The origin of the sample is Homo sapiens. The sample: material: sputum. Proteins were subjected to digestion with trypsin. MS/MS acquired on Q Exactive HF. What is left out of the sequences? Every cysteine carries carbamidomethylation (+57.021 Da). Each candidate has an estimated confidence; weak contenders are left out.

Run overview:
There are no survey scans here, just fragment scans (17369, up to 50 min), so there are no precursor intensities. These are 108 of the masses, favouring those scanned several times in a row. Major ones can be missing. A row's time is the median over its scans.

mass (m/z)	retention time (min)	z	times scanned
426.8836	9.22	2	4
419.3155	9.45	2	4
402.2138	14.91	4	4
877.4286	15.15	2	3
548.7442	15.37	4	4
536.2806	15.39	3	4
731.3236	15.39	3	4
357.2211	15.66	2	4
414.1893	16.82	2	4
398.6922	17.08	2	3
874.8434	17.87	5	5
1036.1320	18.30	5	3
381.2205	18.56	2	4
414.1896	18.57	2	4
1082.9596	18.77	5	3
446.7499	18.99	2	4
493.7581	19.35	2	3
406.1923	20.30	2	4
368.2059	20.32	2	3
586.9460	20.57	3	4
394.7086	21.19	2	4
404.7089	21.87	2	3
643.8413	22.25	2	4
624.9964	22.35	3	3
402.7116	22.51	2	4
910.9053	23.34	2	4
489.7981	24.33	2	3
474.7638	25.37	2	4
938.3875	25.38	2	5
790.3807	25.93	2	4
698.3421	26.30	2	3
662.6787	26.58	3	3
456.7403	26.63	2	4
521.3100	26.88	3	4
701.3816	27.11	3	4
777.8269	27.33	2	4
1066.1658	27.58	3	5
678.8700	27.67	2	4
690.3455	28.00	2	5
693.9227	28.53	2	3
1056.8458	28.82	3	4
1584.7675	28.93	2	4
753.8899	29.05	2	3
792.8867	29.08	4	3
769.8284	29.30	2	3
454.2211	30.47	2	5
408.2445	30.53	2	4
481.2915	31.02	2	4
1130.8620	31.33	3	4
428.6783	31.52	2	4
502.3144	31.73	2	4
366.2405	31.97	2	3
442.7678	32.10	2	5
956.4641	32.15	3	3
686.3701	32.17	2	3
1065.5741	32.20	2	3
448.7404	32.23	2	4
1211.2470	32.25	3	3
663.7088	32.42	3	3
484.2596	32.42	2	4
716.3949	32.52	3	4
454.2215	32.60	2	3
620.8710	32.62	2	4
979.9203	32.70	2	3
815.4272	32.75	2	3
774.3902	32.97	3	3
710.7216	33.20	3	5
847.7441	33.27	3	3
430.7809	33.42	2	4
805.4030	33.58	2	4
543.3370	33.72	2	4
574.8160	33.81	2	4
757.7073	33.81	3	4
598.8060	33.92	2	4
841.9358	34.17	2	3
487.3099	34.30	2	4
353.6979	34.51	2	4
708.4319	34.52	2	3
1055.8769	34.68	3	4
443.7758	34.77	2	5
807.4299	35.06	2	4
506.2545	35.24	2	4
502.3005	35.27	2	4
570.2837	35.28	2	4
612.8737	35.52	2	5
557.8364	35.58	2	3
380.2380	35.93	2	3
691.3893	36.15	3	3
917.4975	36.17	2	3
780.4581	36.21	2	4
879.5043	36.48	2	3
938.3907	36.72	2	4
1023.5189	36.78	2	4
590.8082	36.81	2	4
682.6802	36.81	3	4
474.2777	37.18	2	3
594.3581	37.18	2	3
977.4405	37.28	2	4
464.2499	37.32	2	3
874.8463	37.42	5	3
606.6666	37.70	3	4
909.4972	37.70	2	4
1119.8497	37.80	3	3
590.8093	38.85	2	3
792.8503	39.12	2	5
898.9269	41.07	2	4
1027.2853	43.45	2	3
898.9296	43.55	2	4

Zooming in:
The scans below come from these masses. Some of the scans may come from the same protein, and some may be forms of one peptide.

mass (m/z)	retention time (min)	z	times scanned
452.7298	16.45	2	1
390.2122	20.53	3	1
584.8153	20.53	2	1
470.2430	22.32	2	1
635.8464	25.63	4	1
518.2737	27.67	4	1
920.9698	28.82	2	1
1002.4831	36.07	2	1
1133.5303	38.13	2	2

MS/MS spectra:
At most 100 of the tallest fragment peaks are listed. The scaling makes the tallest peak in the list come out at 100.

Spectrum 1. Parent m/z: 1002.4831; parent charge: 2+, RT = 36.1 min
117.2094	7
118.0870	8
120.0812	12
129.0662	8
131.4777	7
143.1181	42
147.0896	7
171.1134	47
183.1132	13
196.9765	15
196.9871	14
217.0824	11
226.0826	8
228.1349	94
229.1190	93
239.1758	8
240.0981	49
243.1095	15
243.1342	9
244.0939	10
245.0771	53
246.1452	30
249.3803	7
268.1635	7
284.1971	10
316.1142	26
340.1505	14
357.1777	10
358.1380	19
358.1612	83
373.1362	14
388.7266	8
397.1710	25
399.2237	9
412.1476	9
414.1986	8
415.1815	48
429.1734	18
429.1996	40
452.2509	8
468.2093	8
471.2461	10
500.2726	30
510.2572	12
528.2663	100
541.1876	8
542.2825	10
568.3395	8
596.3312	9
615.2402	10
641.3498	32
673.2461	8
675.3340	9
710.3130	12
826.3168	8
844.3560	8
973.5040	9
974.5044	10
Candidate peptides: {"AVIDEIFQGLDANQDEQV": "90%"}
Source protein: Protein S100-A12 (S100A12, P80511)
Peak identities: 118.0870: y1, 246.1452: y2, 171.1134: b2, 284.1971: b3, 399.2237: b4, 528.2663: b5, 641.3498: b6, 973.5040: b9, 228.1349: y2-H2O, 229.1190: y2-NH3, 357.1777: y3-H2O, 358.1612: y3-NH3, 510.2572: b5-H2O, 143.1181: a2, 500.2726: a5, 217.0824: internal-DE-CO, 243.1095: internal-NQ, 243.1342: internal-EI, 244.0939: internal-QD, 245.0771: internal-DE, 358.1380: internal-NQD, 373.1362: internal-QDE, 414.1986: internal-QGLD, 429.1734: internal-DANQ, 471.2461: internal-IDEI, 120.0812: immonium F, 974.5044: b9 iso1

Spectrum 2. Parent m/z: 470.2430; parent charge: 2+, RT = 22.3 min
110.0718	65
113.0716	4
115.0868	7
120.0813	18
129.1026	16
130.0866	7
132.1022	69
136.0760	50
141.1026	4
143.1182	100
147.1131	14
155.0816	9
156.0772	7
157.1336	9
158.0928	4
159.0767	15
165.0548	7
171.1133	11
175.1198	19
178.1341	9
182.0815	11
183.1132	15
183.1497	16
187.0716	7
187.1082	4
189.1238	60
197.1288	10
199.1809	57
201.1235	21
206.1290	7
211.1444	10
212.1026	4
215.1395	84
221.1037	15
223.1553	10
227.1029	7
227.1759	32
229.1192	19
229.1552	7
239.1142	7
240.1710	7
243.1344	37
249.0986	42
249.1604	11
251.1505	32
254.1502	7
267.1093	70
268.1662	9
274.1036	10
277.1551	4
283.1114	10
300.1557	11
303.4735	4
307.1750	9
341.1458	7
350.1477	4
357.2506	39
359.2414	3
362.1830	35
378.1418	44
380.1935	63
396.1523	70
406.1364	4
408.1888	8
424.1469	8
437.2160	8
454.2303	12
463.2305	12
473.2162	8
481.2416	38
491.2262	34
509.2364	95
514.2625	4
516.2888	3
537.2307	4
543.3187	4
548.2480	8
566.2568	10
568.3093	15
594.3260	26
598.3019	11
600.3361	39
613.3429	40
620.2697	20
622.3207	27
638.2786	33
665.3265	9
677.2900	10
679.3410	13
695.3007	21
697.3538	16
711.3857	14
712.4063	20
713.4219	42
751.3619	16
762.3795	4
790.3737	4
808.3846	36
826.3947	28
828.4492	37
Candidate peptides: {"LEEHLEGI": "99%"}
Source protein: Protein S100-A12 (S100A12, P80511)
Peak identities: 132.1022: y1, 189.1238: y2, 568.3093: y5, 697.3538: y6, 826.3947: y7, 243.1344: b2, 509.2364: b4, 622.3207: b5, 751.3619: b6, 808.3846: b7, 171.1133: y2-H2O, 300.1557: y3-H2O, 679.3410: y6-H2O, 491.2262: b4-H2O, 790.3737: b7-H2O, 215.1395: a2, 481.2416: a4, 594.3260: a5, 362.1830: internal-EHL-H2O, 378.1418: internal-EEH-H2O, 380.1935: internal-EHL, 396.1523: internal-EEH, 437.2160: internal-HLEG, 110.0718: immonium H

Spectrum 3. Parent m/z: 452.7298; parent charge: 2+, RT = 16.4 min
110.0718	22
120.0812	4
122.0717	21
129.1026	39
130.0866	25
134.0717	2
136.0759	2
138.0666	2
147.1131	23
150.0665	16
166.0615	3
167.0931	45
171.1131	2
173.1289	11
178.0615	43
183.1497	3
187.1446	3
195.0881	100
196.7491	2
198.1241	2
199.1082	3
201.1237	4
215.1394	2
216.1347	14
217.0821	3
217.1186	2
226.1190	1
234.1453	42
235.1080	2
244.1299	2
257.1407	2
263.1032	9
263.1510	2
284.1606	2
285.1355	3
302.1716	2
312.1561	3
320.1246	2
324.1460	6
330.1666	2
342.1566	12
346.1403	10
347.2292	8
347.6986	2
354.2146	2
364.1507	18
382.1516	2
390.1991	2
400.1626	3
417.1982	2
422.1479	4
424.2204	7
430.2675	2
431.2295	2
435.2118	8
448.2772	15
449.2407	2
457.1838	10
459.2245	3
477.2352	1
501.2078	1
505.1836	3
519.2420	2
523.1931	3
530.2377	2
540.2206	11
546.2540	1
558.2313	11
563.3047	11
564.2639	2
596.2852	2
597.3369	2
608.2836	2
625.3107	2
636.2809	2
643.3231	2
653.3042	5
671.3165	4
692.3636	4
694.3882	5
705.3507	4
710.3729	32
Candidate peptides: {"GHFDTLSK": "99%"}
Source protein: Protein S100-A12 (S100A12, P80511)
Peak identities: 147.1131: y1, 234.1453: y2, 347.2292: y3, 448.2772: y4, 563.3047: y5, 710.3729: y6, 424.2204: y7++, 195.0881: b2, 342.1566: b3, 457.1838: b4, 558.2313: b5, 671.3165: b6, 129.1026: y1-H2O, 130.0866: y1-NH3, 216.1347: y2-H2O, 217.1186: y2-NH3, 430.2675: y4-H2O, 692.3636: y6-H2O, 324.1460: b3-H2O, 540.2206: b5-H2O, 653.3042: b6-H2O, 167.0931: a2, 530.2377: a5, 643.3231: a6, 173.1289: internal-LS-CO, 187.1446: internal-TL-CO, 201.1237: internal-LS, 215.1394: internal-TL, 217.0821: internal-DT, 235.1080: internal-FD-CO, 257.1407: internal-HF-CO, 263.1032: internal-FD, 284.1606: internal-TLS-H2O, 285.1355: internal-HF, 302.1716: internal-TLS, 312.1561: internal-DTL-H2O, 330.1666: internal-DTL, 346.1403: internal-FDT-H2O, 364.1507: internal-FDT, 400.1626: internal-HFD, 417.1982: internal-DTLS, 477.2352: internal-FDTL, 501.2078: internal-HFDT, 110.0718: immonium H, 120.0812: immonium F

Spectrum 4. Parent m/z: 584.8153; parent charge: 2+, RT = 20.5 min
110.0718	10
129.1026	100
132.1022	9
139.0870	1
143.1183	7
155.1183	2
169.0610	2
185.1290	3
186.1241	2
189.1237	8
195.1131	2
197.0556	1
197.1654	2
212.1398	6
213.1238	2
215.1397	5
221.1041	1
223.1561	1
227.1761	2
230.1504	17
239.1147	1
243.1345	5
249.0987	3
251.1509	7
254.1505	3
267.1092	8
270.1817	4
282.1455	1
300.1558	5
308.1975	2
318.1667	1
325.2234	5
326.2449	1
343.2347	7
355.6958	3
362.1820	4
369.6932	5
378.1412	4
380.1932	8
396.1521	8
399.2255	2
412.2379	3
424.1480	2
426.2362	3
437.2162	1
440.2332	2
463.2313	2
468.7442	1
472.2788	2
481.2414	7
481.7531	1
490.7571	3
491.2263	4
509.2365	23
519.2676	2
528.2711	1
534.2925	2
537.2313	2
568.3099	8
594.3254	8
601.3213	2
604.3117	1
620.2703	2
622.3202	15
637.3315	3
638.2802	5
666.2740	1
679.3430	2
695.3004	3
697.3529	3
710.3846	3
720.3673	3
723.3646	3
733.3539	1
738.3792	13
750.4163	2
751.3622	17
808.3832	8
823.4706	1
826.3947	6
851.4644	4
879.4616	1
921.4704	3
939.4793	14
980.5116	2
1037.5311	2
Compared with scan 2, this peptide measures about 229.14 Da heavier. Shared peaks include that scan's y1, y2, y5, y6 and y7. Moved by the same mass: scan 2's b2 to 472.2788 (b4 here), b4 to 738.3792 (b6 here), b5 to 851.4644 (b7 here), b6 to 980.5116 (b8 here), b7 to 1037.5311 (b9 here).
Candidate peptides: {"TKLEEHLEGI": "99%"}
Source protein: Protein S100-A12 (S100A12, P80511)
Peak identities: 132.1022: y1, 189.1237: y2, 318.1667: y3, 568.3099: y5, 697.3529: y6, 826.3947: y7, 939.4793: y8, 534.2925: y9++, 230.1504: b2, 343.2347: b3, 472.2788: b4, 601.3213: b5, 738.3792: b6, 369.6932: b6++, 851.4644: b7, 426.2362: b7++, 980.5116: b8, 490.7571: b8++, 1037.5311: b9, 519.2676: b9++, 300.1558: y3-H2O, 679.3430: y6-H2O, 808.3832: y7-H2O, 921.4704: y8-H2O, 212.1398: b2-H2O, 213.1238: b2-NH3, 325.2234: b3-H2O, 720.3673: b6-H2O, 481.7531: b8-H2O++, 710.3846: a6, 823.4706: a7, 362.1820: internal-EHL-H2O, 378.1412: internal-EEH-H2O, 380.1932: internal-EHL, 396.1521: internal-EEH, 437.2162: internal-HLEG, 509.2365: internal-LEEH, 110.0718: immonium H

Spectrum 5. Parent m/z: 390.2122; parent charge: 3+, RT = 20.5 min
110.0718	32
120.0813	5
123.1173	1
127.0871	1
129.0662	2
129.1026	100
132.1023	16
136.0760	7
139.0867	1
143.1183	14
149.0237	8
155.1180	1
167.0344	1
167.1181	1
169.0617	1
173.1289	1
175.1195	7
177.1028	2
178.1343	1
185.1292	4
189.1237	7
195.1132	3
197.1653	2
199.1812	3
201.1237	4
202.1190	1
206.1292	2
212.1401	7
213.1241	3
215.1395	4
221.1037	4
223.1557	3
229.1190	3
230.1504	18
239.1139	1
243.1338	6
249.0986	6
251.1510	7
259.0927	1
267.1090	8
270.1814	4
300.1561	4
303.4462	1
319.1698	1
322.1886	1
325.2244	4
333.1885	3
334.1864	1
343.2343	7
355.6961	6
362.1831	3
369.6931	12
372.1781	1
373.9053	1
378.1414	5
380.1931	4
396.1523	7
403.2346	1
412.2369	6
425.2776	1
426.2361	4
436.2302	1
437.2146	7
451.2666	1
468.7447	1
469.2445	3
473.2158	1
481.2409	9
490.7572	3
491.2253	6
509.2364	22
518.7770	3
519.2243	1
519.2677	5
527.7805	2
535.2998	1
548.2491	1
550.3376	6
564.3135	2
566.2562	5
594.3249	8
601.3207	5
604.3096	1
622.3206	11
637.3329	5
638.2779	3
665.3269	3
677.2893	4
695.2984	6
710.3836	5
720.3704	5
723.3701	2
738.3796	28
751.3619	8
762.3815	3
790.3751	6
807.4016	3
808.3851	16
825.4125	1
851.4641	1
The same neutral mass as scan 4, at another charge and at about the same time. The peaks in common include scan 4's b6, b6++, b7, b7++, b8++, b9++, y1 and y2.
Candidate peptides: {"TKLEEHLEGI": "99%"}
Source protein: Protein S100-A12 (S100A12, P80511)
Peak identities: 132.1023: y1, 189.1237: y2, 230.1504: b2, 343.2343: b3, 601.3207: b5, 738.3796: b6, 369.6931: b6++, 851.4641: b7, 426.2361: b7++, 490.7572: b8++, 519.2677: b9++, 300.1561: y3-H2O, 808.3851: y7-H2O, 212.1401: b2-H2O, 213.1241: b2-NH3, 325.2244: b3-H2O, 720.3704: b6-H2O, 710.3836: a6, 362.1831: internal-EHL-H2O, 372.1781: internal-LEE, 378.1414: internal-EEH-H2O, 380.1931: internal-EHL, 396.1523: internal-EEH, 437.2146: internal-HLEG, 509.2364: internal-LEEH, 110.0718: immonium H

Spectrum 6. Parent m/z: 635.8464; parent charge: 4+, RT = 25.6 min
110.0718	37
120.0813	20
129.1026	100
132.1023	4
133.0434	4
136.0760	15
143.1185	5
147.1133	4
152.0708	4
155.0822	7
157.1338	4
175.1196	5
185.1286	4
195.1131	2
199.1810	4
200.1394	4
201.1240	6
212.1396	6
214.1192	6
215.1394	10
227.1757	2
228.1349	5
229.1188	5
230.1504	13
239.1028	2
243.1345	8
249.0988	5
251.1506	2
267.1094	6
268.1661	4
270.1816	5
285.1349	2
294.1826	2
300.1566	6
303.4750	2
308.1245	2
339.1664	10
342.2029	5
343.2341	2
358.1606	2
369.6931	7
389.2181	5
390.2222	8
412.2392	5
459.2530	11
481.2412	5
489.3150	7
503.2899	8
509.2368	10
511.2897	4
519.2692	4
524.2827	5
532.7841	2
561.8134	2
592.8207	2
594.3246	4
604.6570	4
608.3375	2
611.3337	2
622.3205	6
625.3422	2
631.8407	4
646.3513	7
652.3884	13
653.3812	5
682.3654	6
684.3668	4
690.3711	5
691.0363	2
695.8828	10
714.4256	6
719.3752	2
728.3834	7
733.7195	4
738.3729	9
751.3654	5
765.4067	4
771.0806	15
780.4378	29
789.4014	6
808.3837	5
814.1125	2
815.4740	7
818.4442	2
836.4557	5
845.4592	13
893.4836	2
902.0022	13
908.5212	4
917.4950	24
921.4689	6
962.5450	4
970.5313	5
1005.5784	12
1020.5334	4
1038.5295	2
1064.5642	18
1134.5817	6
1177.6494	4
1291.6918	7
Relative to scan 4, the neutral mass is about 1371.74 Da heavier. Recurring here: that scan's b2, b3, b6, b6++ and b9++.
Candidate peptides: {"TKLEEHLEGIVNIFHQYSVRK": "99%"}
Source protein: Protein S100-A12 (S100A12, P80511)
Peak identities: 147.1133: y1, 489.3150: y4, 780.4378: y6, 917.4950: y7, 459.2530: y7++, 1064.5642: y8, 532.7841: y8++, 1177.6494: y9, 1291.6918: y10, 646.3513: y10++, 695.8828: y11++, 845.4592: y14++, 902.0022: y15++, 970.5313: y16++, 690.3711: y17+++, 771.0806: y19+++, 230.1504: b2, 343.2341: b3, 738.3729: b6, 369.6931: b6++, 519.2692: b9++, 625.3422: b11++, 682.3654: b12++, 129.1026: y1-H2O, 836.4557: y14-H2O++, 893.4836: y15-NH3++, 212.1396: b2-H2O, 200.1394: internal-NI-CO, 214.1192: internal-VN, 215.1394: internal-LE-CO, 228.1349: internal-NI, 243.1345: internal-LE, 249.0988: internal-EH-H2O, 251.1506: internal-HL, 267.1094: internal-EH, 270.1816: internal-GIV, 285.1349: internal-FH, 300.1566: internal-LEG, 509.2368: internal-LEEH, 110.0718: immonium H, 120.0813: immonium F, 136.0760: immonium Y

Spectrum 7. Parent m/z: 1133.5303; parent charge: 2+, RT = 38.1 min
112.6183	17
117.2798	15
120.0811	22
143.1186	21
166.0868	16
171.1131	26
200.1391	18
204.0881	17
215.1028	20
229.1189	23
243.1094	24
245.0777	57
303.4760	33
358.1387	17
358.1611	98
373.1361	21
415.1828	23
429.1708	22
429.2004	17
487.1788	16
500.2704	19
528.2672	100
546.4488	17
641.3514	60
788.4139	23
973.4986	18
Compared with scan 1, this peptide measures about 262.09 Da heavier. Recurring here: that scan's b2, b5, b6 and b9.
Candidate peptides: {"AVIDEIFQGLDANQDEQVDF": "90%"}
Source protein: Protein S100-A12 (S100A12, P80511)
Peak identities: 166.0868: y1, 171.1131: b2, 528.2672: b5, 641.3514: b6, 788.4139: b7, 973.4986: b9, 143.1186: a2, 500.2704: a5, 358.1387: internal-NQD, 358.1611: internal-IDE, 373.1361: internal-QDE, 429.1708: internal-DANQ, 487.1788: internal-NQDE, 120.0811: immonium F

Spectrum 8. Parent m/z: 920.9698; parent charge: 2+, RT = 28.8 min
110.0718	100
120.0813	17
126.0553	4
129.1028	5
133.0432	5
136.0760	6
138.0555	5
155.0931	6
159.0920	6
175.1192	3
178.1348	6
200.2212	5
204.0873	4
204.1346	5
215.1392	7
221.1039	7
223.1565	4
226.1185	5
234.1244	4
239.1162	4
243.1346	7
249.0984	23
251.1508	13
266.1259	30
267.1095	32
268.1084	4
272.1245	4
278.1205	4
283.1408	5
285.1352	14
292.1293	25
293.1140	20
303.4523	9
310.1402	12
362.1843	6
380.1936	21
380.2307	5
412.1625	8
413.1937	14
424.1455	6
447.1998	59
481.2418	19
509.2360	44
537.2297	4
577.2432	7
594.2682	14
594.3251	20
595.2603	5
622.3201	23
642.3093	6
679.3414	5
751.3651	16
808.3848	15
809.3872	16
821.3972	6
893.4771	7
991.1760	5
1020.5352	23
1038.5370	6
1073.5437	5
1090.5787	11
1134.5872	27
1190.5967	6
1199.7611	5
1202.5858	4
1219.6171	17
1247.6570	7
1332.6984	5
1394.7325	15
Relative to scan 2, the neutral mass is about 901.45 Da heavier. Recurring here: that scan's b2, b4, b5, b6 and b7. Shifted by that mass: that scan's y2 to 1090.5787 (y9 here).
Candidate peptides: {"LEEHLEGIVNIFHQY": "98%"}
Source protein: Protein S100-A12 (S100A12, P80511)
Peak identities: 310.1402: y2, 447.1998: y3, 594.2682: y4, 821.3972: y6, 1090.5787: y9, 1219.6171: y10, 1332.6984: y11, 243.1346: b2, 509.2360: b4, 622.3201: b5, 751.3651: b6, 808.3848: b7, 1020.5352: b9, 1134.5872: b10, 1247.6570: b11, 1394.7325: b12, 292.1293: y2-H2O, 293.1140: y2-NH3, 577.2432: y4-NH3, 1073.5437: y9-NH3, 1202.5858: y10-NH3, 215.1392: a2, 481.2418: a4, 594.3251: a5, 223.1565: internal-HL-CO, 239.1162: internal-EH-CO, 249.0984: internal-EH-H2O, 251.1508: internal-HL, 266.1259: internal-HQ, 267.1095: internal-EH, 285.1352: internal-FH, 362.1843: internal-EHL-H2O, 380.1936: internal-EHL, 413.1937: internal-FHQ, 110.0718: immonium H, 120.0813: immonium F, 136.0760: immonium Y, 809.3872: b7 iso1

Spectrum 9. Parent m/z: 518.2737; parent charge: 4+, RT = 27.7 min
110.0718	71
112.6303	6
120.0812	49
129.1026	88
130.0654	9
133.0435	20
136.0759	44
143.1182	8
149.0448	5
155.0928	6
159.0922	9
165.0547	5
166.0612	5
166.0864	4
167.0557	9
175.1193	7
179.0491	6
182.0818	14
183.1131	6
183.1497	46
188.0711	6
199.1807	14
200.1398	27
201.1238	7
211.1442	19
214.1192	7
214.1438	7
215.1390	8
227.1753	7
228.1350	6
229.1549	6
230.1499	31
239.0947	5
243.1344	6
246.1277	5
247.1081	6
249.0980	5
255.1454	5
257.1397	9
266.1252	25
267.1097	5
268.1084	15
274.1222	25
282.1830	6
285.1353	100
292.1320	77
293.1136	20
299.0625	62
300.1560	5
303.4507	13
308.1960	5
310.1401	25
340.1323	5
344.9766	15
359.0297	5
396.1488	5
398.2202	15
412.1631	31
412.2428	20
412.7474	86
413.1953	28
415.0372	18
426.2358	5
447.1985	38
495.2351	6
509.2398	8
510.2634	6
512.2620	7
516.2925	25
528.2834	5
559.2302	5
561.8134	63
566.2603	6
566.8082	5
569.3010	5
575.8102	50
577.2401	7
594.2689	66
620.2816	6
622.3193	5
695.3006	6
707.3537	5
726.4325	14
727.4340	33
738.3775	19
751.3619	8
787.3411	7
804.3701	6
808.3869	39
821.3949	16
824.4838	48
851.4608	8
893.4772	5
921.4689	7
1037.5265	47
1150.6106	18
Relative to scan 8, the neutral mass is about 229.14 Da heavier. The peaks in common include scan 8's y2, y3, y4 and y6. Shifted by that mass: scan 8's b4 to 738.3775 (b6 here), b5 to 851.4608 (b7 here), b7 to 1037.5265 (b9 here).
Candidate peptides: {"TKLEEHLEGIVNIFHQY": "99%"}
Source protein: Protein S100-A12 (S100A12, P80511)
Peak identities: 182.0818: y1, 310.1401: y2, 447.1985: y3, 594.2689: y4, 707.3537: y5, 821.3949: y6, 230.1499: b2, 738.3775: b6, 851.4608: b7, 426.2358: b7++, 1037.5265: b9, 1150.6106: b10, 575.8102: b10++, 292.1320: y2-H2O, 293.1136: y2-NH3, 577.2401: y4-NH3, 804.3701: y6-NH3, 510.2634: b9-H2O++, 566.8082: b10-H2O++, 300.1560: internal-LEG, 396.1488: internal-EEH, 398.2202: internal-IFH, 413.1953: internal-FHQ, 509.2398: internal-LEEH, 512.2620: internal-NIFH, 110.0718: immonium H, 120.0812: immonium F, 136.0759: immonium Y

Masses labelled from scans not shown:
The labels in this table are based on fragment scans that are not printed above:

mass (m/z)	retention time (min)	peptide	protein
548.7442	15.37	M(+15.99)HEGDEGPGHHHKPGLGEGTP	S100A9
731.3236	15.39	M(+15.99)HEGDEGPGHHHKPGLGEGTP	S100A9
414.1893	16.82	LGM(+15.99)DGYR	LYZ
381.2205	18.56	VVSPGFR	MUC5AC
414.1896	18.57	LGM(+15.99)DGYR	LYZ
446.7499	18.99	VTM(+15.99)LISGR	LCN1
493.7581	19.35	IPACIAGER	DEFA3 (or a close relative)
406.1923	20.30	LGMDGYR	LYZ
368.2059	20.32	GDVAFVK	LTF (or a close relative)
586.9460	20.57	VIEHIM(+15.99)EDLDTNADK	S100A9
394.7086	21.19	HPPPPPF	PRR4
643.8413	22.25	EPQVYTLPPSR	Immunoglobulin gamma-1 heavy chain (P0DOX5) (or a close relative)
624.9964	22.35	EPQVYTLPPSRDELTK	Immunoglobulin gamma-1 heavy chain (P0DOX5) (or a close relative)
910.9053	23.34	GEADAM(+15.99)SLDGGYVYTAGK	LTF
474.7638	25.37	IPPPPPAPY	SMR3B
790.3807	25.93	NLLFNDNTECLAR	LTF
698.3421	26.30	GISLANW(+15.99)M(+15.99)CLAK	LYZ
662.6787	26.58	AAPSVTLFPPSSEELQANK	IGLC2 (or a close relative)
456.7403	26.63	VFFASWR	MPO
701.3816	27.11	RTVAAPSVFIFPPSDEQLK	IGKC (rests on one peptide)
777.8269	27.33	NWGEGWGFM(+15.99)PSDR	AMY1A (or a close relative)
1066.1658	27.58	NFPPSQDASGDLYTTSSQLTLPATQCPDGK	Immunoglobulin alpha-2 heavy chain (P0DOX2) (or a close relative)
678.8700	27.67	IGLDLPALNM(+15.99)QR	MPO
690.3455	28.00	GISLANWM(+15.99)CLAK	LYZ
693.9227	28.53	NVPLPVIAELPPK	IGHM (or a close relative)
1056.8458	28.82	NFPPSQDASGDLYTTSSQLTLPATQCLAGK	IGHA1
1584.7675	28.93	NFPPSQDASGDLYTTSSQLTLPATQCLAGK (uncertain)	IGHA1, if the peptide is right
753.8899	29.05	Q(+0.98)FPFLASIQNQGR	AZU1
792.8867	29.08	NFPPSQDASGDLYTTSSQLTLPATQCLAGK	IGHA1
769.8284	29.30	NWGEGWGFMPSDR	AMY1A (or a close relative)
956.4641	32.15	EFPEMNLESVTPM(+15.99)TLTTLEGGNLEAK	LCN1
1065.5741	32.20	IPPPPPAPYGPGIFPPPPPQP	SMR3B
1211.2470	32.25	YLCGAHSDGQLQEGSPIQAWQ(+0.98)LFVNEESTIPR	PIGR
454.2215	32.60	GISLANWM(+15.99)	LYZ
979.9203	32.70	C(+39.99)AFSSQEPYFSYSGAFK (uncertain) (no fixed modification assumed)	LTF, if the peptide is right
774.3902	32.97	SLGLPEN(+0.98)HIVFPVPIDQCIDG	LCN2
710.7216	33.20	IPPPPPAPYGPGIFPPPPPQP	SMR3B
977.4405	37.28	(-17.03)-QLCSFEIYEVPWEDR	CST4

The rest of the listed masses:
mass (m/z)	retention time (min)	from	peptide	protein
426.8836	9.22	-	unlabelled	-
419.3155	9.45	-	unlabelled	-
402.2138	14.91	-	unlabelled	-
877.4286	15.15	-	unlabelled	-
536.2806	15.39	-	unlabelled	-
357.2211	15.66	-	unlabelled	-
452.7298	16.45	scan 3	GHFDTLSK	S100A12
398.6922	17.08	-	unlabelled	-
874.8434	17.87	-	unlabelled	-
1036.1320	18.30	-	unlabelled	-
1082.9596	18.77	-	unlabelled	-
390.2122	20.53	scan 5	TKLEEHLEGI	S100A12
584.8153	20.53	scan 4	TKLEEHLEGI	S100A12
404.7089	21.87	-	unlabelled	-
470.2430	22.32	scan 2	LEEHLEGI	S100A12
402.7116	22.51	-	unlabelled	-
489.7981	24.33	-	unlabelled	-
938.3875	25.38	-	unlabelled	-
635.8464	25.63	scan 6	TKLEEHLEGIVNIFHQYSVRK	S100A12
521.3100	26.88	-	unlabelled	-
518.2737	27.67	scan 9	TKLEEHLEGIVNIFHQY	S100A12
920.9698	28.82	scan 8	LEEHLEGIVNIFHQY	S100A12
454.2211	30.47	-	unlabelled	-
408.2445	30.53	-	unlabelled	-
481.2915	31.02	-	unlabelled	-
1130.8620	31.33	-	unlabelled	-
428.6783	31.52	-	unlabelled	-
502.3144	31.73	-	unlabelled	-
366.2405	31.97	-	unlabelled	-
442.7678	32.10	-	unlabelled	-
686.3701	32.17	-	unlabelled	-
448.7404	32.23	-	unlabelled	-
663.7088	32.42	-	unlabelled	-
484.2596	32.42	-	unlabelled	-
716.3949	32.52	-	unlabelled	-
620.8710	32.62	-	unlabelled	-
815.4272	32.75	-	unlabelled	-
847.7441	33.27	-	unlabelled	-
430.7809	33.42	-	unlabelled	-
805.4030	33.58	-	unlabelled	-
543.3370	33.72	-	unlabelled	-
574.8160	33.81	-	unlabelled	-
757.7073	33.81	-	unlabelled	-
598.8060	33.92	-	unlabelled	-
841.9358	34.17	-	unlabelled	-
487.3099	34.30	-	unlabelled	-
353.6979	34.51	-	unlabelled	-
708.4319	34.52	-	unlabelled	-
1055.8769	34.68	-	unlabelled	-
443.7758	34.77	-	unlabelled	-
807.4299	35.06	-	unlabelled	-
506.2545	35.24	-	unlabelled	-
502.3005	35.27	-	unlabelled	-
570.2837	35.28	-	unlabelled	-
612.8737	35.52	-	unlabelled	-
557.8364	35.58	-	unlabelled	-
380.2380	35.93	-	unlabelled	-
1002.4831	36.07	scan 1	AVIDEIFQGLDANQDEQV	S100A12
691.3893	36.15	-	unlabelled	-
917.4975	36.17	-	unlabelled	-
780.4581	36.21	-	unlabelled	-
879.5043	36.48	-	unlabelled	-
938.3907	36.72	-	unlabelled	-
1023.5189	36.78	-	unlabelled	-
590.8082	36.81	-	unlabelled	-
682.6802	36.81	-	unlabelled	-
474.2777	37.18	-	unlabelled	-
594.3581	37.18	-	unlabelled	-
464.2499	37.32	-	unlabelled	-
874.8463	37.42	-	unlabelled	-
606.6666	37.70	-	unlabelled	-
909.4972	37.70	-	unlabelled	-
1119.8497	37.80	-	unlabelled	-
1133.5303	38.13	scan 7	AVIDEIFQGLDANQDEQVDF	S100A12
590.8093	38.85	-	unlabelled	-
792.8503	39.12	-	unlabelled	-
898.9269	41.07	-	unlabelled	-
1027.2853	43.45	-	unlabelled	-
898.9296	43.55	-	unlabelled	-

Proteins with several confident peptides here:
- Scans 1, 2, 3, 4, 5, 6, 7, 8 and 9: 8 peptides of Protein S100-A12 (S100A12, P80511). These scans cover residues 2-30 and 52-71 of its 92 residues.